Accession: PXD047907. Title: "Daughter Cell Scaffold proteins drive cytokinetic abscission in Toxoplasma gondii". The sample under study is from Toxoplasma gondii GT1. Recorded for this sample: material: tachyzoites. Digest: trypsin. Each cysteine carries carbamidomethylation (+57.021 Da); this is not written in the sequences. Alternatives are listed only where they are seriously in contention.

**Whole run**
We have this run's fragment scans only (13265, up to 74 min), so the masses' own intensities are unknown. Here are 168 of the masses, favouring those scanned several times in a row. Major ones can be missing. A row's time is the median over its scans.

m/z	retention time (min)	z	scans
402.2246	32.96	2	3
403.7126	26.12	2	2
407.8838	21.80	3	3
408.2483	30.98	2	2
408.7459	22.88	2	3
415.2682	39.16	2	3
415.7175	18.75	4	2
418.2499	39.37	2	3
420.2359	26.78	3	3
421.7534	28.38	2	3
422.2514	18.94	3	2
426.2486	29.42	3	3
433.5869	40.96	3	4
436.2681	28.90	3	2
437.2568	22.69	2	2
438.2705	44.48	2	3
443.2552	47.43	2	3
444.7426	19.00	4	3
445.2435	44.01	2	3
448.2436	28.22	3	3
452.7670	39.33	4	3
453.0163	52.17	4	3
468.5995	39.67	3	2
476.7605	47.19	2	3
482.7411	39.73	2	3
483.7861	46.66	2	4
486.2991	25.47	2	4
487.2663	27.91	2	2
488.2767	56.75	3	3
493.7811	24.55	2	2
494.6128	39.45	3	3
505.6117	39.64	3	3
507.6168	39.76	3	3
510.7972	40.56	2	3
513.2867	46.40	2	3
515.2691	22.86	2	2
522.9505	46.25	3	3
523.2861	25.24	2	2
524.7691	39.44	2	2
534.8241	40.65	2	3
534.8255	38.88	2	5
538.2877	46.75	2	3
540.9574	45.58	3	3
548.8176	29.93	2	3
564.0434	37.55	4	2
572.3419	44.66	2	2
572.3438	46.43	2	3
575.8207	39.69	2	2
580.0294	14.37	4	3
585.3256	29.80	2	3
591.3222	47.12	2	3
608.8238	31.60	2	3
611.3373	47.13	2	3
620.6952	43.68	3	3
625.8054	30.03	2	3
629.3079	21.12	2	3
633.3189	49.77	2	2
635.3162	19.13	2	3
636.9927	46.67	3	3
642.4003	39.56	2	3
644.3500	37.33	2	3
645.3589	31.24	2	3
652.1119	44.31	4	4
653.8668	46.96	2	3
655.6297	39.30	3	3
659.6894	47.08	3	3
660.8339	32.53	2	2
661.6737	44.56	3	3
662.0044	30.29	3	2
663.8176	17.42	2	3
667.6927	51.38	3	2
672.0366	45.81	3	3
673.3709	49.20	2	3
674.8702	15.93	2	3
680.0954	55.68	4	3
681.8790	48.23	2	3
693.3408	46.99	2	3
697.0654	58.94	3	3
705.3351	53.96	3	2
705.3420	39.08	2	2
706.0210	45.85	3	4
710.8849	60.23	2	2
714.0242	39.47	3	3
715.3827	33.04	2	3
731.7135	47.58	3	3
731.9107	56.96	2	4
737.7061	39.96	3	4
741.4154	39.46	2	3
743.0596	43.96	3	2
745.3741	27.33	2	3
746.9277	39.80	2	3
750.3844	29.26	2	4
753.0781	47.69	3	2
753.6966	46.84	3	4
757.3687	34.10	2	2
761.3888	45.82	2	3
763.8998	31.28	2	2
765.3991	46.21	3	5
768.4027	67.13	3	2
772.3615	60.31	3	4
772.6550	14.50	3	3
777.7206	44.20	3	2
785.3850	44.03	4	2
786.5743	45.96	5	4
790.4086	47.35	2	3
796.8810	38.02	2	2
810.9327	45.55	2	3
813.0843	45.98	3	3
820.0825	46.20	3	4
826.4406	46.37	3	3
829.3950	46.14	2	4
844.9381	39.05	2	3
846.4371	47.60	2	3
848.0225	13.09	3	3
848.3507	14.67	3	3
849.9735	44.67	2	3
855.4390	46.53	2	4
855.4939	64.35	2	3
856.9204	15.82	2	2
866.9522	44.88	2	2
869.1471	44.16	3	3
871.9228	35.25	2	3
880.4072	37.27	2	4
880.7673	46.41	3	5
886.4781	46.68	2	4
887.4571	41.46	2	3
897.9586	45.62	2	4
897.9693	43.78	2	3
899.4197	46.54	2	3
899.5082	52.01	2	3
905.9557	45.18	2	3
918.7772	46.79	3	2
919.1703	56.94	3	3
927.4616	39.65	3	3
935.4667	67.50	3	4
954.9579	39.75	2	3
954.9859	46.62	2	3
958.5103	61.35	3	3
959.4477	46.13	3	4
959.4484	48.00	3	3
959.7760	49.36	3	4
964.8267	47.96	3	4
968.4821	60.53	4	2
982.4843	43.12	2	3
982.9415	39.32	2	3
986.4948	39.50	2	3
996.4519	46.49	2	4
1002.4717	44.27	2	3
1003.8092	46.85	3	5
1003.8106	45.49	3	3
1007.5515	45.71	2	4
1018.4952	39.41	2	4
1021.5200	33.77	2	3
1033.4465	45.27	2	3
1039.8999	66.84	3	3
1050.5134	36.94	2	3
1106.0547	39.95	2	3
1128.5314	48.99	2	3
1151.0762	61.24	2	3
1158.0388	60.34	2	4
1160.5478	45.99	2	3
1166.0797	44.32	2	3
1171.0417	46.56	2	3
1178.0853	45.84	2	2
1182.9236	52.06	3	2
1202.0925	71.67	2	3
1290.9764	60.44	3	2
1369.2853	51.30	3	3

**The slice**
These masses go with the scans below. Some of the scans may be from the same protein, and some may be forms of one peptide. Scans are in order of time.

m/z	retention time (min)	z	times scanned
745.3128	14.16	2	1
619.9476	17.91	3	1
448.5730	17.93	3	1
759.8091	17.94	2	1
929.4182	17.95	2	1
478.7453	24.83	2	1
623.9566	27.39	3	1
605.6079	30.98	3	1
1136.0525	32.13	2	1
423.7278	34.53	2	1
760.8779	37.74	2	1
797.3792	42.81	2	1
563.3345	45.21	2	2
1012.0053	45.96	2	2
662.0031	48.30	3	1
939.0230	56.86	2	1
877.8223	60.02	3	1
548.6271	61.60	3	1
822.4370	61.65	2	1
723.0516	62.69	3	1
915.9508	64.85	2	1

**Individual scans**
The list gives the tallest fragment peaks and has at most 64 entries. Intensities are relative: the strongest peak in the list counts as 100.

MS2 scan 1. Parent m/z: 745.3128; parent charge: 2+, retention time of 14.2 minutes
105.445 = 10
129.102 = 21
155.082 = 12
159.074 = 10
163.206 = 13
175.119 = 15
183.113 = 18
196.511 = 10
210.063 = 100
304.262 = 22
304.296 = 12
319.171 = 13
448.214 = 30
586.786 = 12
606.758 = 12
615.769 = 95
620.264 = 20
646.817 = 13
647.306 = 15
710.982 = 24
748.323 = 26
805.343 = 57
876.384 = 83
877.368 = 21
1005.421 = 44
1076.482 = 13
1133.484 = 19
Marked peaks:
- 155.082: internal PG
- 175.119: y1+
- 319.171: y3+
- 448.214: y4+
- 615.769: y14++
- 620.264: y6+
- 748.323: y8+
- 805.343: y9+
- 876.384: y10+
- 1005.421: y11+
- 1133.484: y13+
Assignment: GDSPGAEAGGAGDEGSR
Match confidence: 0.99
Protein: AP2 domain transcription factor AP2XI-2 (TGGT1_310900, S7UT79)

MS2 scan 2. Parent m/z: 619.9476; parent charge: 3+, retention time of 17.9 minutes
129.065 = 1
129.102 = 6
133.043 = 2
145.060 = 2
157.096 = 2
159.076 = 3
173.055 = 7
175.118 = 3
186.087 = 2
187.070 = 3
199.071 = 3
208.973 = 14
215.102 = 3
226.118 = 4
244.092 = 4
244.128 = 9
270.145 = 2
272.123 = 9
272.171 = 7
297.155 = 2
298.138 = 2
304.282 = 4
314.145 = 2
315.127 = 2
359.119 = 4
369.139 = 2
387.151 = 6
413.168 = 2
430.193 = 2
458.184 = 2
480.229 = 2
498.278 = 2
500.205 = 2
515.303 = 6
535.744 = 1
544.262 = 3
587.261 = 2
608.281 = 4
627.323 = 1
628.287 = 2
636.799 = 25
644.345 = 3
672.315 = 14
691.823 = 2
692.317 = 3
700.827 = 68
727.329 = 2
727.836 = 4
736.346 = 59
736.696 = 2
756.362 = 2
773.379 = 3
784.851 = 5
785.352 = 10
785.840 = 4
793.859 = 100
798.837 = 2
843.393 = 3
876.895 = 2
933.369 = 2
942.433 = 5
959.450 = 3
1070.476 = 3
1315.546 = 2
Marked peaks:
- 129.065: internal AG
- 129.102: internal GV-CO
- 145.060: a2+
- 157.096: internal GV
- 159.076: internal DA-CO
- 173.055: b2+
- 175.118: y1+
- 186.087: internal GQ
- 187.070: internal DA
- 215.102: internal VD
- 244.092: internal DAG
- 244.128: a3+
- 272.123: b3+
- 272.171: y2+
- 314.145: internal GQQ
- 315.127: internal QGE
- 369.139: b4-H2O+
- 387.151: b4+
- 430.193: a5+
- 458.184: b5+
- 480.229: y8++
- 498.278: y4-NH3+
- 515.303: y4+
- 535.744: y9-NH3++
- 544.262: y9++
- 627.323: y5-NH3+
- 628.287: y11-NH3++
- 636.799: y11++
- 644.345: y5+
- 672.315: y12++
- 691.823: y13-H2O++
- 692.317: y13-NH3++
- 700.827: y13++
- 727.836: y14-NH3++
- 736.346: y14++
- 756.362: y6-NH3+
- 784.851: y15-H2O++
- 785.352: y15-NH3++
- 793.859: y15++
- 843.393: y16++
- 942.433: y8-NH3+
- 959.450: y8+
- 1070.476: y9-NH3+
Assignment: DGVDAGAGQQGEEESRPR
Match confidence: 0.99
Protein: C3H1-type domain-containing protein (TGGT1_247450, S7V119)

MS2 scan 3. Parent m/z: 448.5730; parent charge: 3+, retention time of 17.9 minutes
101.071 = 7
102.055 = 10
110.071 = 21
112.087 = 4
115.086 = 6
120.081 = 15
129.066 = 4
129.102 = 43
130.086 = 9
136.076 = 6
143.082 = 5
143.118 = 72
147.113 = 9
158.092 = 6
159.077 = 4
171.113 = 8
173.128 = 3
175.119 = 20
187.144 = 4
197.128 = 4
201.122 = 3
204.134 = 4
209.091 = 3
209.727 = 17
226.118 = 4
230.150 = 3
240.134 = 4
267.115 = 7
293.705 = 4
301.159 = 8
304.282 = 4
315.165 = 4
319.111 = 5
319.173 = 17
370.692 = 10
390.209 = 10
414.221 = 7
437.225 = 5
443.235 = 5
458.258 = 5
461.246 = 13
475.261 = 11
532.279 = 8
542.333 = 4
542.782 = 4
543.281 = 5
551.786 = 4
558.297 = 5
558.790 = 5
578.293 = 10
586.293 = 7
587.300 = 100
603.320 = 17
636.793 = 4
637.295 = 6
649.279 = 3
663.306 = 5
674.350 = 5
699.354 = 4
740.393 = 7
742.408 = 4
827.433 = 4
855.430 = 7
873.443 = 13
Marked peaks:
- 102.055: immonium E
- 112.087: immonium R-NH3
- 143.118: a2+
- 158.092: y1-NH3+
- 159.077: internal SA
- 171.113: b2+
- 175.119: y1+
- 301.159: y3-H2O+
- 315.165: b4+
- 319.173: y3+
- 437.225: y9++
- 558.790: y11++
- 578.293: y12-H2O++
- 587.300: y12++
- 663.306: y7+
- 855.430: y9-H2O+
- 873.443: y9+
Assignment: GLGSRPLGSAEGSR
Match confidence: 0.99
Protein: Trichohyalin (TGGT1_225200, S7UX20)
Probably mixed in: TKEQIAAAAAAGSR (3+), giving b2+ 230.150, y4+ 390.209, y5+ 461.246, y7+ 603.320, b7+ 742.408

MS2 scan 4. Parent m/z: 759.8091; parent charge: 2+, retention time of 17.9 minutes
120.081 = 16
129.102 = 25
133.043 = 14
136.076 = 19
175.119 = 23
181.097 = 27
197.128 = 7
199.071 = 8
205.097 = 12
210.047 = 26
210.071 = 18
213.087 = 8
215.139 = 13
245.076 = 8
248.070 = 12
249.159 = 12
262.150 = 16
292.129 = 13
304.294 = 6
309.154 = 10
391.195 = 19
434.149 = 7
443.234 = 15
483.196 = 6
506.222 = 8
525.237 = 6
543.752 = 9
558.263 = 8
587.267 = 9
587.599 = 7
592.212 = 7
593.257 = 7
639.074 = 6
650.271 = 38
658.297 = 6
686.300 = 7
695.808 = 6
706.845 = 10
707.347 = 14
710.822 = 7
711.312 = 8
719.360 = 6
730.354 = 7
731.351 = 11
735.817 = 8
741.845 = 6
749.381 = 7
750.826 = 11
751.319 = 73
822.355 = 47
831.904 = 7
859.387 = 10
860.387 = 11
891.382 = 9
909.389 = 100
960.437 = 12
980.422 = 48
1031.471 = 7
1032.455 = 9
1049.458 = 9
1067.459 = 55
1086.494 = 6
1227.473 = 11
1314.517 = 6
Marked peaks:
- 120.081: immonium F
- 133.043: immonium C(cam)
- 175.119: y1+
- 205.097: b2+
- 245.076: internal DE
- 248.070: internal SC
- 262.150: y2+
- 292.129: b3+
- 391.195: y3+
- 434.149: b4-H2O+
- 506.222: y4+
- 592.212: b6-H2O+
- 593.257: y5+
- 650.271: y6+
- 751.319: y7+
- 822.355: y8+
- 891.382: y9-H2O+
- 909.389: y9+
- 980.422: y10+
- 1049.458: y11-H2O+
- 1067.459: y11+
- 1227.473: y12+
- 1314.517: y13+
Assignment: FGSCSASATGSDESR
Match confidence: 0.99
Protein: WD domain, G-beta repeat-containing protein (TGGT1_273800, S7V3G9)

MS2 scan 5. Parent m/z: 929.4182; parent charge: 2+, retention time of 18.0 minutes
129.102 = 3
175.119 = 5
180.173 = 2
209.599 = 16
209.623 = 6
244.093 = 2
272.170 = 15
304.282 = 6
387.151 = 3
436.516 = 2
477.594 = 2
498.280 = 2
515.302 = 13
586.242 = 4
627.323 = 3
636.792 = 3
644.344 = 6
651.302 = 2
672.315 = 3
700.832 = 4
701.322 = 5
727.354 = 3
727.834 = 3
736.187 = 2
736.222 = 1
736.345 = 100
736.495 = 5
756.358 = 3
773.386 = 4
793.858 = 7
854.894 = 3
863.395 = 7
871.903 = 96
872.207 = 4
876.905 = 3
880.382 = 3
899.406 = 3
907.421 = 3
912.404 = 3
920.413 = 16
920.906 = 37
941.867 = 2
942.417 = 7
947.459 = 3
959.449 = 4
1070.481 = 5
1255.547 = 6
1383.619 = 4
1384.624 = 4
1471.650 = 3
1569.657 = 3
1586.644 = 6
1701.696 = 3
Same neutral mass as scan 2, at another charge and at about the same time. The peaks in common include that scan's y4+, y5+, y8+, y11++, y12++, y13++, y14++ and y15++.
Marked peaks:
- 175.119: y1+
- 244.093: internal DAG
- 272.170: y2+
- 387.151: b4+
- 498.280: y4-NH3+
- 515.302: y4+
- 586.242: b7+
- 627.323: y5-NH3+
- 636.792: y11++
- 644.344: y5+
- 672.315: y12++
- 700.832: y13++
- 727.834: y14-NH3++
- 736.345: y14++
- 756.358: y6-NH3+
- 773.386: y6+
- 793.858: y15++
- 863.395: y17-NH3++
- 871.903: y17++
- 920.413: precursor-H2O++
- 920.906: precursor-NH3++
- 942.417: y8-NH3+
- 959.449: y8+
- 1070.481: y9-NH3+
- 1383.619: y13-NH3+
- 1384.624: y13-NH3+ isotope
Assignment: DGVDAGAGQQGEEESRPR
Match confidence: 0.99
Protein: C3H1-type domain-containing protein (TGGT1_247450, S7V119)

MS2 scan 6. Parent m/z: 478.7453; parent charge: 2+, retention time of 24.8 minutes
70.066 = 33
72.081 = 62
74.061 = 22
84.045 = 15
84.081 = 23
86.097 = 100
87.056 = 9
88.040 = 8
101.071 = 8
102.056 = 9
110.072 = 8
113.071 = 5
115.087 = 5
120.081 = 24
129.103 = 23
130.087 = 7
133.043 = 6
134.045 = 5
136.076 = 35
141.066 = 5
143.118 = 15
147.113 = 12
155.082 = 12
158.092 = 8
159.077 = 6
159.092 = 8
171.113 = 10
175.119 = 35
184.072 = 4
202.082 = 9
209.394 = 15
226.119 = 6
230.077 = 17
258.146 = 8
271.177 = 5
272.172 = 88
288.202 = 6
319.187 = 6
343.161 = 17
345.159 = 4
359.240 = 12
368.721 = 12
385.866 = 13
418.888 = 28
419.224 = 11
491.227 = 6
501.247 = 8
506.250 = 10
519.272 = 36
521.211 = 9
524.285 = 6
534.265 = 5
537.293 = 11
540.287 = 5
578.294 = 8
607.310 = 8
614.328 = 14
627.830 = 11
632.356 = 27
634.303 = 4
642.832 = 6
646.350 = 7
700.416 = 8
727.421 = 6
Marked peaks:
- 70.066: immonium P
- 86.097: immonium L/I
- 87.056: a1+
- 88.040: immonium D
- 158.092: y1-NH3+
- 175.119: y1+
- 202.082: a2+
- 230.077: b2+
- 272.172: y2+
- 343.161: b3+
- 501.247: y4+
- 614.328: y5+
Assignment: NDLLNDPR
Match confidence: 0.70
Could also be: something else (confidence 0.30)
Protein: DNA-directed RNA polymerase II RPB11A (TGGT1_315920, S7W157), if the peptide is right

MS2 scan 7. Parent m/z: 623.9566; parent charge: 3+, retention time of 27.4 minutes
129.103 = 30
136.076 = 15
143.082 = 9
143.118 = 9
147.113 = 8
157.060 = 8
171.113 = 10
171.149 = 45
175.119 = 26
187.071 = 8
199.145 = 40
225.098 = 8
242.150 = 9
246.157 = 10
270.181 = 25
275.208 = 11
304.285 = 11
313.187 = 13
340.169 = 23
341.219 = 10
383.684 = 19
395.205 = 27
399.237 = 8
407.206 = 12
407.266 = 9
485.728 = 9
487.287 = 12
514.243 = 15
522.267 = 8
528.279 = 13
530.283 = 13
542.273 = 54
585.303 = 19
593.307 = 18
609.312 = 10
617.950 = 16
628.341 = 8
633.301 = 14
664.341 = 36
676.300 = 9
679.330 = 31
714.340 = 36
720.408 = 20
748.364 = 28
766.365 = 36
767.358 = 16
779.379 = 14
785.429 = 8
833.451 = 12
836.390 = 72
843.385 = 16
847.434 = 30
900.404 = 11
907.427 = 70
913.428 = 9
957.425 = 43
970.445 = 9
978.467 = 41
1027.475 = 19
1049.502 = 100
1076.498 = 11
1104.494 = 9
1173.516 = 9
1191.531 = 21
Marked peaks:
- 136.076: immonium Y
- 175.119: y1+
- 340.169: y5++
- 383.684: y6++
- 395.205: y3+
- 399.237: b3+
- 485.728: y8++
- 514.243: y9++
- 528.279: b4+
- 542.273: y4+
- 585.303: b5+
- 617.950: precursor-H2O+++
- 679.330: y5+
- 714.340: b6+
- 748.364: y6-H2O+
- 766.365: y6+
- 843.385: b7+
- 900.404: b8+
- 913.428: y7+
- 957.425: b9+
- 970.445: y8+
- 1027.475: y9+
- 1076.498: a10+
- 1104.494: b10+
- 1173.516: b11-H2O+
- 1191.531: b11+
Assignment: RIEEGEEGGFSHFGYR
Match confidence: 0.99
Protein: C3H1-type domain-containing protein (TGGT1_247450, S7V119)
Probably mixed in: VVAAAGDAAFEAR (2+), giving b2+ 199.145, y2+ 246.157, b3+ 270.181, b4+ 341.219, y4+ 522.267, y5+ 593.307, y6+ 664.341, y8+ 836.390, y9+ 907.427, y10+ 978.467, y11+ 1049.502

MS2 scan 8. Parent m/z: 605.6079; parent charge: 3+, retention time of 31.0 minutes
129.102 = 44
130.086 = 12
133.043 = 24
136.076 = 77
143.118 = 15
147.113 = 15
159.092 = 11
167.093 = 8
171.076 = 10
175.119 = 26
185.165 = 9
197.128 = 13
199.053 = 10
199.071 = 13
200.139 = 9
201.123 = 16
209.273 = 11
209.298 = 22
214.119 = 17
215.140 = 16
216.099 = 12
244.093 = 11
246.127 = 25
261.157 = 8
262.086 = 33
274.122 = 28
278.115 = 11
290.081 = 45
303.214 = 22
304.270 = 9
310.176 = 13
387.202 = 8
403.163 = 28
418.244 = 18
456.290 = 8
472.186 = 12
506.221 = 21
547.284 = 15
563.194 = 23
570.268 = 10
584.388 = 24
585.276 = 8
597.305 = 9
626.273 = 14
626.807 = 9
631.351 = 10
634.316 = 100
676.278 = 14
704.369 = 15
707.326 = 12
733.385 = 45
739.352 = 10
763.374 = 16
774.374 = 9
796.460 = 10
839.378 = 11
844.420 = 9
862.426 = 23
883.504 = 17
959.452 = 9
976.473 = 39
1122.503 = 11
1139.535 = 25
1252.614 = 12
Marked peaks:
- 129.102: y1-H2O+
- 130.086: y1-NH3+
- 133.043: a1+
- 136.076: immonium Y
- 147.113: y1+
- 216.099: internal NE-CO
- 244.093: internal NE
- 246.127: internal LC-CO
- 262.086: a2+
- 274.122: internal LC
- 278.115: internal YN
- 290.081: b2+
- 303.214: y2+
- 403.163: b3+
- 418.244: y3+
- 506.221: internal YNEV
- 547.284: y4+
- 563.194: b4+
- 570.268: y9++
- 626.807: y10++
- 634.316: y5+
- 676.278: b5+
- 733.385: y6+
- 763.374: y12++
- 844.420: y7-H2O+
- 862.426: y7+
- 959.452: y8-NH3+
- 976.473: y8+
- 1122.503: y9-NH3+
- 1139.535: y9+
- 1252.614: y10+
Assignment: CELCLYNEVSEDRK
Match confidence: 0.99
Protein: Transmembrane protein (TGGT1_313640, A0A125YXY4)

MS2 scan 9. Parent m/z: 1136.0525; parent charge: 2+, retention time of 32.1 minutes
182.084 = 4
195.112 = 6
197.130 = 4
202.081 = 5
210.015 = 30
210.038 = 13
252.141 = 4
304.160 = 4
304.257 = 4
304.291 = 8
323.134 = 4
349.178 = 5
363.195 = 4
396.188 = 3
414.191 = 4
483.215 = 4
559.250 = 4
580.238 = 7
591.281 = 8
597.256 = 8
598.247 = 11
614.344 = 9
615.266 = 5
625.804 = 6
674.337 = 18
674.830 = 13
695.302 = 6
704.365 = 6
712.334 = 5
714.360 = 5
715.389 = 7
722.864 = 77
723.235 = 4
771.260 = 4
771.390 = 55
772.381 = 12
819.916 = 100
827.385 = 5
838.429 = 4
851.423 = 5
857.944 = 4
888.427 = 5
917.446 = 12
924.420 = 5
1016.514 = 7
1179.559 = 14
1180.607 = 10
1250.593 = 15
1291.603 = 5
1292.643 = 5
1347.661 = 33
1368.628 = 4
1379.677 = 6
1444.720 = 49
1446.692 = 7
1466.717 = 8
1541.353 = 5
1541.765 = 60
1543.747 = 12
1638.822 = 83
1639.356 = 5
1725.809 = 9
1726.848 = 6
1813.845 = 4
Marked peaks:
- 195.112: internal PP
- 202.081: internal SN
- 349.178: y3+
- 591.281: y5+
- 615.266: b7-H2O+
- 625.804: y11++
- 674.337: y12++
- 704.365: y6+
- 712.334: b8-H2O+
- 714.360: y13-NH3++
- 722.864: y13++
- 771.390: y14++
- 819.916: y15++
- 827.385: b9+
- 851.423: y7+
- 1250.593: y11+
- 1347.661: y12+
- 1444.720: y13+
- 1541.765: y14+
- 1638.822: y15+
Assignment: IGSSNSSPPPPPSQSFLNQSSR
Match confidence: 0.90
Protein: C3H1-type domain-containing protein (TGGT1_247450, S7V119)

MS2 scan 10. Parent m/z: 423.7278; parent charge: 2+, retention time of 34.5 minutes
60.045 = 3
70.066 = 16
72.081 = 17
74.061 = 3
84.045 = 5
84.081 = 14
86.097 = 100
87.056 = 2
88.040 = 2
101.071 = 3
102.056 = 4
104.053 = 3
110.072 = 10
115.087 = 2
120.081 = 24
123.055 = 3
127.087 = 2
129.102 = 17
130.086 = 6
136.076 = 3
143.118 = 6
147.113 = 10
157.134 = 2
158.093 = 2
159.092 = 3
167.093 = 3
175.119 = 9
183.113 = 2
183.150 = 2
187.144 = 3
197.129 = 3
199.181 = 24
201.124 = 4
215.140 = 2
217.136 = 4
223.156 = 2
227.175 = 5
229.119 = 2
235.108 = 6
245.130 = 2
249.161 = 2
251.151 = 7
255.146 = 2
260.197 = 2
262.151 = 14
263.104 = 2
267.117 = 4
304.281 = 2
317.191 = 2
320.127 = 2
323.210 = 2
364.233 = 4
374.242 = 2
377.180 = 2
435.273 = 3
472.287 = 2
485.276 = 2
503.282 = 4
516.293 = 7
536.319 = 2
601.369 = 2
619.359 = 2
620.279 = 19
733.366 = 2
Marked peaks:
- 60.045: immonium S
- 86.097: immonium L/I
- 88.040: immonium D
- 158.093: y1-NH3+
- 159.092: immonium W
- 175.119: y1+
- 199.181: a2+
- 227.175: b2+
- 262.151: y2+
- 377.180: y3+
- 620.279: y5+
- 733.366: y6+
Assignment: LLGWDSR
Match confidence: 0.65
Could also be: something else (confidence 0.35)
Protein: Uncharacterized protein (TGGT1_226660, S7W5M0), if the peptide is right

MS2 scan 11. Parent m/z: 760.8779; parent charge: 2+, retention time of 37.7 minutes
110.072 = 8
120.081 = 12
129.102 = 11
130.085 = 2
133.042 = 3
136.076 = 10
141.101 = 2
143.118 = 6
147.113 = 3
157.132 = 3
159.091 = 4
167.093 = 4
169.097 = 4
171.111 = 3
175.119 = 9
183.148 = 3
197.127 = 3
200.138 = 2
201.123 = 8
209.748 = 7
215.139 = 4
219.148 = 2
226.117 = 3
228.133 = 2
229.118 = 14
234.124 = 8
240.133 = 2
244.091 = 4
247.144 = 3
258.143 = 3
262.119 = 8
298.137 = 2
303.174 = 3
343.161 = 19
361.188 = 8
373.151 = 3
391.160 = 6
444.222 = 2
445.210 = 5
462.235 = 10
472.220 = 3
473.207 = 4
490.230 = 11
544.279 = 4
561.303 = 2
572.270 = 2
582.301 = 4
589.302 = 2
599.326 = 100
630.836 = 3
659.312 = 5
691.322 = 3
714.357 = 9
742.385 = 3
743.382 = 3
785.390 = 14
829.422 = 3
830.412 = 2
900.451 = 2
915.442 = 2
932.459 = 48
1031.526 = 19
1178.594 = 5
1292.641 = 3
Marked peaks:
- 120.081: immonium F
- 141.101: internal PA-CO
- 169.097: internal PA
- 175.119: y1+
- 201.123: a2+
- 219.148: internal FV-CO
- 229.118: b2+
- 234.124: internal NF-CO
- 244.091: internal EN
- 247.144: internal FV
- 262.119: internal NF
- 303.174: y2+
- 343.161: b3+
- 361.188: internal NFV
- 373.151: internal ENF-H2O
- 391.160: internal ENF
- 462.235: a4+
- 472.220: b4-H2O+
- 473.207: b4-NH3+
- 490.230: b4+
- 561.303: a5+
- 572.270: b5-NH3+
- 582.301: y5-NH3+
- 589.302: b5+
- 599.326: y5+
- 714.357: y6+
- 785.390: y7+
- 932.459: y8+
- 1031.526: y9+
- 1178.594: y10+
- 1292.641: y11+
Assignment: VENFVFADPAQQR
Match confidence: 0.99
Protein: C3H1-type domain-containing protein (TGGT1_247450, S7V119)

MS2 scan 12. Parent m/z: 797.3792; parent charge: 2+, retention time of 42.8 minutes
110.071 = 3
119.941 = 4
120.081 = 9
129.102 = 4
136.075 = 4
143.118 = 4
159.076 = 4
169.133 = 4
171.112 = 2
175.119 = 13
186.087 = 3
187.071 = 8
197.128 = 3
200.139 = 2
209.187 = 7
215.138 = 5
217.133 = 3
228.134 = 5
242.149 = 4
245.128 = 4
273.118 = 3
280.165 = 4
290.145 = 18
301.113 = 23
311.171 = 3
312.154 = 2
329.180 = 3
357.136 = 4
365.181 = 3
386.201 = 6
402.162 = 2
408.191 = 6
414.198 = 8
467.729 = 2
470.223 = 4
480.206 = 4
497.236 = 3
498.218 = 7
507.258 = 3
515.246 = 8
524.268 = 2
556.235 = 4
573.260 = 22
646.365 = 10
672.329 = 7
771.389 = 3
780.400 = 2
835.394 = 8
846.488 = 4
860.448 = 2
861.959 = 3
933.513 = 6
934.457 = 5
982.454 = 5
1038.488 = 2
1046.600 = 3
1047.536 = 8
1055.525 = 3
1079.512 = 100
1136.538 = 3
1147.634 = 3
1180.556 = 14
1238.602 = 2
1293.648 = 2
Marked peaks:
- 120.081: immonium F
- 136.075: immonium Y
- 159.076: a2+
- 169.133: internal VP-CO
- 175.119: y1+
- 186.087: internal AN
- 187.071: b2+
- 197.128: internal VP
- 200.139: internal NL-CO
- 215.138: internal LT
- 217.133: internal PF-CO
- 228.134: internal NL
- 245.128: internal PF
- 273.118: a3+
- 290.145: y2+
- 301.113: b3+
- 311.171: internal NLT-H2O
- 329.180: internal NLT
- 386.201: a4+
- 408.191: internal PFY
- 414.198: b4+
- 497.236: b5-H2O+
- 498.218: b5-NH3+
- 507.258: internal PFYV
- 515.246: b5+
- 556.235: y5-NH3+
- 573.260: y5+
- 672.329: y6+
- 835.394: y7+
- 982.454: y8+
- 1079.512: y9+
- 1180.556: y10+
- 1293.648: y11+
Assignment: DANLTPFYVPADDR
Match confidence: 0.99
Protein: Transmembrane protein (TGGT1_313640, A0A125YXY4)

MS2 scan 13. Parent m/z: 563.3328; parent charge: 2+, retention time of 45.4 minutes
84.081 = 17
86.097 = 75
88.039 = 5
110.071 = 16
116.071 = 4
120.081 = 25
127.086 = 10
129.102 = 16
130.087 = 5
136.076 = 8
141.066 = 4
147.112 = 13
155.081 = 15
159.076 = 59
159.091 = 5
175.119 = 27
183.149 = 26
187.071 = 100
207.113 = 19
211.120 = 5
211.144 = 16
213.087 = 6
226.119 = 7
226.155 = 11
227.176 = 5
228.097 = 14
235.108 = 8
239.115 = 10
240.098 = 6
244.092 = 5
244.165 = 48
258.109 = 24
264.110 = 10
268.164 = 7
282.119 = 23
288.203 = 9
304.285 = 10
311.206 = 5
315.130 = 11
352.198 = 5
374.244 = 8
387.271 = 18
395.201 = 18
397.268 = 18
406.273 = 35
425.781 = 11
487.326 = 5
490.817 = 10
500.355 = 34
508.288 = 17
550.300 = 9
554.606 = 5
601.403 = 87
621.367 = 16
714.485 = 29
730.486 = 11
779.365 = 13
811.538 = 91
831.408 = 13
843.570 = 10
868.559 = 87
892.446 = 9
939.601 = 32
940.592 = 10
Marked peaks:
- 86.097: immonium L/I
- 88.039: a1+
- 127.086: internal GP-CO
- 155.081: internal GP
- 159.076: a2+
- 175.119: y1+
- 183.149: internal PL-CO
- 187.071: b2+
- 211.144: internal PL
- 226.119: internal AGP
- 240.098: b3-H2O+
- 258.109: b3+
- 268.164: internal GPL
- 288.203: y2+
- 315.130: b4+
- 387.271: y3+
- 397.268: y7-H2O++
- 406.273: y7++
- 425.781: y8-H2O++
- 500.355: y4+
- 601.403: y5+
- 714.485: y6+
- 811.538: y7+
- 868.559: y8+
- 939.601: y9+
Assignment: DAAGPLTLVLR
Match confidence: 0.99
Protein: Uncharacterized protein (TGGT1_265180, S7UI07)

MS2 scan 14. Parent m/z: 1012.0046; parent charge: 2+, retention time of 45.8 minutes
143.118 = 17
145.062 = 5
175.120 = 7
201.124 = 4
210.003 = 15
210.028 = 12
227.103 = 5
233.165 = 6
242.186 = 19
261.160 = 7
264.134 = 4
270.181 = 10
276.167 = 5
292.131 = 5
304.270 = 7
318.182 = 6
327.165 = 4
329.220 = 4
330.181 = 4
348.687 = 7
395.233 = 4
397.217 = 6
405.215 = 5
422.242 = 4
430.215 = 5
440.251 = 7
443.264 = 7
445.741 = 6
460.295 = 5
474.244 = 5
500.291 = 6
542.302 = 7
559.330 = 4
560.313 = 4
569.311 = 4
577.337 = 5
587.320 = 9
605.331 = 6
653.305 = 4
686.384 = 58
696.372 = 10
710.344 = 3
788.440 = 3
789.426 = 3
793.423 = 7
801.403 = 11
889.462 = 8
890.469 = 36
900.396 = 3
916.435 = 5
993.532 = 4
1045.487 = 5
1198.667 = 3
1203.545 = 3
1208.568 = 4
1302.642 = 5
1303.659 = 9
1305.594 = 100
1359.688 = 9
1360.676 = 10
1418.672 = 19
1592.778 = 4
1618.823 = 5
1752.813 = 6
Marked peaks:
- 145.062: internal GS
- 175.120: y1+
- 201.124: internal SI
- 227.103: internal PE
- 233.165: a2+
- 261.160: b2+
- 276.167: y2+
- 318.182: b3+
- 330.181: y3-NH3+
- 405.215: b4+
- 443.264: y4-NH3+
- 460.295: y4+
- 474.244: b5-H2O+
- 577.337: a6+
- 587.320: b6-H2O+
- 605.331: b6+
- 653.305: y11++
- 686.384: y6+
- 801.403: y7+
- 916.435: y8+
- 1045.487: y9+
- 1305.594: y11+
- 1418.672: y12+
- 1618.823: y14+
Assignment: FLGSSILPYEDDPELATR
Match confidence: 0.99
Protein: Uncharacterized protein (TGGT1_265180, S7UI07)

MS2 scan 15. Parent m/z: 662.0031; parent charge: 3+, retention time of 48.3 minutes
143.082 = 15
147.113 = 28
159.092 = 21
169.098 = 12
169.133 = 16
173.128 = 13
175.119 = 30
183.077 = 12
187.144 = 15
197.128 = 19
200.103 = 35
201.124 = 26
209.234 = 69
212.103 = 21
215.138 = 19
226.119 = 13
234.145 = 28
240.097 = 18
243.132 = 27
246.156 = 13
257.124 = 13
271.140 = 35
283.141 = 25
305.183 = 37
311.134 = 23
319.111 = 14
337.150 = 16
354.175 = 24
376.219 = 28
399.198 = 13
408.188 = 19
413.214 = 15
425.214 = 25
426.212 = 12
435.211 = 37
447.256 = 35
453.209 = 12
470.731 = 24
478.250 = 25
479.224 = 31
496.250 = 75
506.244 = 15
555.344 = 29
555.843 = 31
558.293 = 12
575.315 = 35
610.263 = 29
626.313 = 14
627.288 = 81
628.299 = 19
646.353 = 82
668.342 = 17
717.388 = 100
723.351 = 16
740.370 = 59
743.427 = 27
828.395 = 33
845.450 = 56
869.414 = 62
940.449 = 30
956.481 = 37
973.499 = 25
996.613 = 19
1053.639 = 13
Marked peaks:
- 143.082: internal AA
- 147.113: y1+
- 169.098: internal PA
- 200.103: internal AQ
- 212.103: b2+
- 215.138: internal LE-CO
- 234.145: y2+
- 243.132: internal LE
- 257.124: internal QQ
- 271.140: internal AAQ
- 283.141: b3+
- 305.183: y3+
- 337.150: b4-NH3+
- 354.175: b4+
- 376.219: y4+
- 399.198: internal AAQQ
- 408.188: b5-NH3+
- 425.214: b5+
- 447.256: y5+
- 479.224: b6-NH3+
- 496.250: b6+
- 558.293: y12++
- 575.315: y6+
- 610.263: b7-NH3+
- 627.288: b7+
- 646.353: y7+
- 717.388: y8+
- 723.351: b8-NH3+
- 740.370: b8+
- 845.450: y9+
- 869.414: b9+
- 940.449: b10+
- 956.481: y10-NH3+
- 973.499: y10+
Assignment: NPAAAAMLEAAQQAAQAAASK
Match confidence: 0.99
Protein: C3H1-type domain-containing protein (TGGT1_247450, S7V119)

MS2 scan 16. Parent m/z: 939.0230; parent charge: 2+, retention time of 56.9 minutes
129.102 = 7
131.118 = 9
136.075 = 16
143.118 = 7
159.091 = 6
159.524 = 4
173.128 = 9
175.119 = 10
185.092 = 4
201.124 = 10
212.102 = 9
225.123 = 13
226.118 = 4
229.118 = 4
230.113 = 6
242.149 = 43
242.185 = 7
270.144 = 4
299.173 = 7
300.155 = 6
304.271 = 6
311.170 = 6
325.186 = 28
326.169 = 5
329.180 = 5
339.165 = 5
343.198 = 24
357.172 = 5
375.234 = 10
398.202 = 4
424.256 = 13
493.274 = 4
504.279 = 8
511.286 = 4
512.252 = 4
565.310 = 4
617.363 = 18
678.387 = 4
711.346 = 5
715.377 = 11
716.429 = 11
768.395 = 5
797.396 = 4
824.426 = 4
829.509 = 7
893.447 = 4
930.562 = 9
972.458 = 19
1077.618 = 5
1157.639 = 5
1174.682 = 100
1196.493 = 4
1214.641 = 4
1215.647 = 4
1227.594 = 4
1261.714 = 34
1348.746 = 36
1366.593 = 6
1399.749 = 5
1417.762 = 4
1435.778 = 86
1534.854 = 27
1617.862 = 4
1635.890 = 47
Marked peaks:
- 173.128: internal TV-CO
- 175.119: y1+
- 185.092: internal SP
- 201.124: internal TV
- 212.102: internal QT-H2O
- 225.123: b2-NH3+
- 230.113: internal QT
- 242.149: b2+
- 311.170: internal QTV-H2O
- 325.186: b3-H2O+
- 326.169: b3-NH3+
- 329.180: internal QTV
- 343.198: b3+
- 375.234: y3+
- 424.256: b4-H2O+
- 504.279: y4+
- 511.286: b5-H2O+
- 617.363: y5+
- 716.429: y6+
- 829.509: y7+
- 930.562: y8+
- 1077.618: y9+
- 1157.639: y10-NH3+
- 1174.682: y10+
- 1261.714: y11+
- 1348.746: y12+
- 1417.762: y13-H2O+
- 1435.778: y13+
- 1534.854: y14+
- 1617.862: y15-H2O+
- 1635.890: y15+
Assignment: IQTVSSSPFTLVLESLR
Match confidence: 0.99
Protein: DNA-directed RNA polymerase II RPB11A (TGGT1_315920, S7W157)

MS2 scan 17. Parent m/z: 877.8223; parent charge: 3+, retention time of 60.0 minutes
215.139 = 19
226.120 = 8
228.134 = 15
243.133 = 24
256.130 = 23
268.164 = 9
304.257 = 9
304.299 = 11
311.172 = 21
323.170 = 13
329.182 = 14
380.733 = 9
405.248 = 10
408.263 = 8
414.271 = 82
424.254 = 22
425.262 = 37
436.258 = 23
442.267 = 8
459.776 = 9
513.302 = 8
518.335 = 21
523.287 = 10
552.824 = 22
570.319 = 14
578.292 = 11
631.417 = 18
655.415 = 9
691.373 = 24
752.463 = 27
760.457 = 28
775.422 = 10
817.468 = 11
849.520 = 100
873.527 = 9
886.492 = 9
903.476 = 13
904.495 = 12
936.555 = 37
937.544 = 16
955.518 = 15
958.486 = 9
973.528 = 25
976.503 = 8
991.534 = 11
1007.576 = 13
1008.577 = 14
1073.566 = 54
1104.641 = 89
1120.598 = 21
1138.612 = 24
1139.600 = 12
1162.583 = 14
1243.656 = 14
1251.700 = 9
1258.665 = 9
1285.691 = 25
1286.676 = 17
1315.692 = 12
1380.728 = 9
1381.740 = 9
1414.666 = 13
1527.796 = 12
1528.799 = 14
Marked peaks:
- 215.139: a2+
- 226.120: internal PQ
- 243.133: b2+
- 256.130: internal PAS
- 268.164: internal IPG
- 323.170: internal PPQ
- 405.248: internal PPPL
- 414.271: y4+
- 425.262: y8++
- 436.258: internal PPQI
- 459.776: y9-H2O++
- 518.335: internal PPPLL
- 552.824: y11++
- 578.292: internal PASPPQ
- 631.417: internal PPPLLL
- 655.415: y6+
- 691.373: y13-NH3++
- 752.463: y7+
- 760.457: b7+
- 849.520: y8+
- 873.527: b8+
- 936.555: y9+
- 1007.576: y10+
- 1008.577: y10+ isotope
- 1104.641: y11+
- 1251.700: y12+
- 1380.728: b13+
- 1381.740: y13-NH3+
- 1527.796: b14+
- 1528.799: b14+ isotope
Assignment: LEPPPLLLEGSSFFPASPPQIPGLK
Match confidence: 0.90
Protein: Uncharacterized protein (TGGT1_226660, S7W5M0)

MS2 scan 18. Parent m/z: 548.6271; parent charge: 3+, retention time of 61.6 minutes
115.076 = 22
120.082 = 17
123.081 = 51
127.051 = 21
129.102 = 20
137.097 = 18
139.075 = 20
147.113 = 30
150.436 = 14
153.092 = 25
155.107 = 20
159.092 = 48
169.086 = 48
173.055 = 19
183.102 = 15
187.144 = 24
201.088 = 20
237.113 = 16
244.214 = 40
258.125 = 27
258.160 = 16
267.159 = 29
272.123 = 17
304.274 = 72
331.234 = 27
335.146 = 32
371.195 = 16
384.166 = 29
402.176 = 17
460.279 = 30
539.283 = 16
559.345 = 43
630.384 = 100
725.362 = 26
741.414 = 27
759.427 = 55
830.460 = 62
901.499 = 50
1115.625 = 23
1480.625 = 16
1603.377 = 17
Marked peaks:
- 129.102: y1-H2O+
- 147.113: y1+
- 159.092: immonium W
- 173.055: b2+
- 201.088: internal AE
- 258.125: internal AW
- 272.123: internal AAE
- 331.234: y3+
- 371.195: internal AEAV
- 460.279: y4+
- 559.345: y5+
- 630.384: y6+
- 725.362: b7-H2O+
- 741.414: y7-H2O+
- 759.427: y7+
- 830.460: y8+
- 901.499: y9+
- 1115.625: y11+
Assignment: GDAWVTLAAEAVEALK
Match confidence: 0.99
Protein: Uncharacterized protein (TGGT1_226660, S7W5M0)

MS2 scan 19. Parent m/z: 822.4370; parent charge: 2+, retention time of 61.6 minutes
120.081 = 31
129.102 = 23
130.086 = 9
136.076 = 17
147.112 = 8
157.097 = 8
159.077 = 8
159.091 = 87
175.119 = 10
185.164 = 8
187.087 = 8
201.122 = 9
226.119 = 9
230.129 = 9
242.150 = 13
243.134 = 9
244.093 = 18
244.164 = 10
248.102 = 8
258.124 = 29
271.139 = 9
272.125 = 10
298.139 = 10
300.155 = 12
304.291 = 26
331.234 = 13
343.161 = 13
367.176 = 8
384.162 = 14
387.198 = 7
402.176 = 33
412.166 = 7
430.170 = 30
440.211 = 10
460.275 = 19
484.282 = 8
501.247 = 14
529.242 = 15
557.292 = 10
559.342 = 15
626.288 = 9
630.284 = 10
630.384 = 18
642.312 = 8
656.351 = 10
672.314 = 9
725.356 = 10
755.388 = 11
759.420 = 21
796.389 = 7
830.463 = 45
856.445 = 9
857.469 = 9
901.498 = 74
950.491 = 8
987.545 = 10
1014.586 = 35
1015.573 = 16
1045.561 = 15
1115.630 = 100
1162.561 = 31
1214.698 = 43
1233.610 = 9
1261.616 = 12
Same neutral mass as scan 18, at another charge and at about the same time. The peaks in common include that scan's y3+, y4+, y5+, y6+, y7+, y8+, y9+ and y11+.
Marked peaks:
- 129.102: y1-H2O+
- 130.086: y1-NH3+
- 147.112: y1+
- 159.091: immonium W
- 201.122: internal VT
- 230.129: internal AW-CO
- 244.093: b3+
- 258.124: internal AW
- 272.125: internal AAE
- 300.155: internal EAV
- 331.234: y3+
- 343.161: internal AAEA
- 402.176: a4+
- 412.166: b4-H2O+
- 430.170: b4+
- 460.275: y4+
- 501.247: a5+
- 529.242: b5+
- 559.342: y5+
- 630.284: b6+
- 630.384: y6+
- 725.356: b7-H2O+
- 759.420: y7+
- 796.389: b8-H2O+
- 830.463: y8+
- 901.498: y9+
- 1014.586: y10+
- 1115.630: y11+
- 1214.698: y12+
Assignment: GDAWVTLAAEAVEALK
Match confidence: 0.99
Protein: Uncharacterized protein (TGGT1_226660, S7W5M0)

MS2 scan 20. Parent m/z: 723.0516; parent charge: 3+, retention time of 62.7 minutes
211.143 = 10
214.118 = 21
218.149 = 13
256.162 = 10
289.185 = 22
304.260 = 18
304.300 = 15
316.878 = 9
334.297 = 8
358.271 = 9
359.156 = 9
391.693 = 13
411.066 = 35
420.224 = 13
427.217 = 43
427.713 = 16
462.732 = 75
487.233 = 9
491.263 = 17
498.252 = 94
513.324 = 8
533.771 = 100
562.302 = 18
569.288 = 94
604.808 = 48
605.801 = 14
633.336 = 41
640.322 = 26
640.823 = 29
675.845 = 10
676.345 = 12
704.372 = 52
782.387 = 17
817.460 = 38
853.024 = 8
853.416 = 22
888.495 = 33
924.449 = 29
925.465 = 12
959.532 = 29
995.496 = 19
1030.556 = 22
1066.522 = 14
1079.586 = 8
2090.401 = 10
Marked peaks:
- 214.118: internal AAA
- 218.149: y2+
- 289.185: y3+
- 420.224: y4+
- 491.263: y5+
- 562.302: y6+
- 633.336: y7+
- 640.322: b7+
- 704.372: y8+
- 782.387: b9+
- 817.460: y9+
- 853.416: b10+
- 888.495: y10+
- 924.449: b11+
- 959.532: y11+
- 995.496: b12+
- 1030.556: y12+
- 1066.522: b13+
Assignment: VPGMSPAAAAAAAAAAALAAAAMAAK
Match confidence: 0.98
Protein: C3H1-type domain-containing protein (TGGT1_247450, S7V119)

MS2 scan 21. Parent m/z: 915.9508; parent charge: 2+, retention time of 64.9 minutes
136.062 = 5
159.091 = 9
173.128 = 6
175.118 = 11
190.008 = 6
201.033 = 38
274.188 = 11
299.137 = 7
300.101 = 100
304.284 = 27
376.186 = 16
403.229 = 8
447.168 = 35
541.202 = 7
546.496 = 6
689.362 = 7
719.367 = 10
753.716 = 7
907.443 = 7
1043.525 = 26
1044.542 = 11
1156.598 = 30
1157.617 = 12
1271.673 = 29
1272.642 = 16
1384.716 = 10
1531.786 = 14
Marked peaks: none
Assignment: not identified

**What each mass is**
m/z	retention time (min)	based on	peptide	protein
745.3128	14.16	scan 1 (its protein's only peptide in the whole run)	GDSPGAEAGGAGDEGSR	AP2 domain transcription factor AP2XI-2 (S7UT79) (rests on one peptide)
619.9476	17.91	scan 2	DGVDAGAGQQGEEESRPR	C3H1-type domain-containing protein (S7V119)
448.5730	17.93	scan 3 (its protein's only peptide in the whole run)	GLGSRPLGSAEGSR	Trichohyalin (S7UX20) (rests on one peptide)
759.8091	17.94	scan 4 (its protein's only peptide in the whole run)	FGSCSASATGSDESR	WD domain, G-beta repeat-containing protein (S7V3G9) (rests on one peptide)
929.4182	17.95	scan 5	DGVDAGAGQQGEEESRPR	C3H1-type domain-containing protein (S7V119)
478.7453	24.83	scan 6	NDLLNDPR (uncertain)	DNA-directed RNA polymerase II RPB11A (S7W157), if the peptide is right
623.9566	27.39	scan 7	RIEEGEEGGFSHFGYR	C3H1-type domain-containing protein (S7V119)
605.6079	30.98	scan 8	CELCLYNEVSEDRK	Transmembrane protein (A0A125YXY4)
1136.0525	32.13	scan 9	IGSSNSSPPPPPSQSFLNQSSR	C3H1-type domain-containing protein (S7V119)
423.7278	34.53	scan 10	LLGWDSR (uncertain)	Uncharacterized protein (S7W5M0), if the peptide is right
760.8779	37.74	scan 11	VENFVFADPAQQR	C3H1-type domain-containing protein (S7V119)
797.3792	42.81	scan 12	DANLTPFYVPADDR	Transmembrane protein (A0A125YXY4)
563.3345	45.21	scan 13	DAAGPLTLVLR	Uncharacterized protein (S7UI07)
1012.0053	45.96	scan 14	FLGSSILPYEDDPELATR	Uncharacterized protein (S7UI07)
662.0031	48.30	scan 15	NPAAAAMLEAAQQAAQAAASK	C3H1-type domain-containing protein (S7V119)
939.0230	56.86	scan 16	IQTVSSSPFTLVLESLR	DNA-directed RNA polymerase II RPB11A (S7W157)
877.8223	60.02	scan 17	LEPPPLLLEGSSFFPASPPQIPGLK	Uncharacterized protein (S7W5M0)
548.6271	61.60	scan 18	GDAWVTLAAEAVEALK	Uncharacterized protein (S7W5M0)
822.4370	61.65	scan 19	GDAWVTLAAEAVEALK	Uncharacterized protein (S7W5M0)
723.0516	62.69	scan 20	VPGMSPAAAAAAAAAAALAAAAMAAK	C3H1-type domain-containing protein (S7V119)
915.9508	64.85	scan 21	unassigned	-

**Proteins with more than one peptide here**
- Scans 2, 5, 7, 9, 11, 15 and 20: 6 peptides of C3H1-type domain-containing protein (TGGT1_247450, S7V119). These scans cover residues 172-187, 1162-1179, 1390-1402 and 2116-2184 of its 2303 residues.
- Scans 8 and 12: 2 peptides of Transmembrane protein (TGGT1_313640, A0A125YXY4). These scans cover residues 57-70 and 105-118 of its 201 residues.
- Scans 13 and 14: 2 peptides of Uncharacterized protein (TGGT1_265180, S7UI07). These scans cover residues 300-310 and 400-417 of its 452 residues.
- Scans 17, 18 and 19: 2 peptides of Uncharacterized protein (TGGT1_226660, S7W5M0). These scans cover residues 1189-1204 and 3071-3095 of its 3736 residues. Scan 10 may belong here too.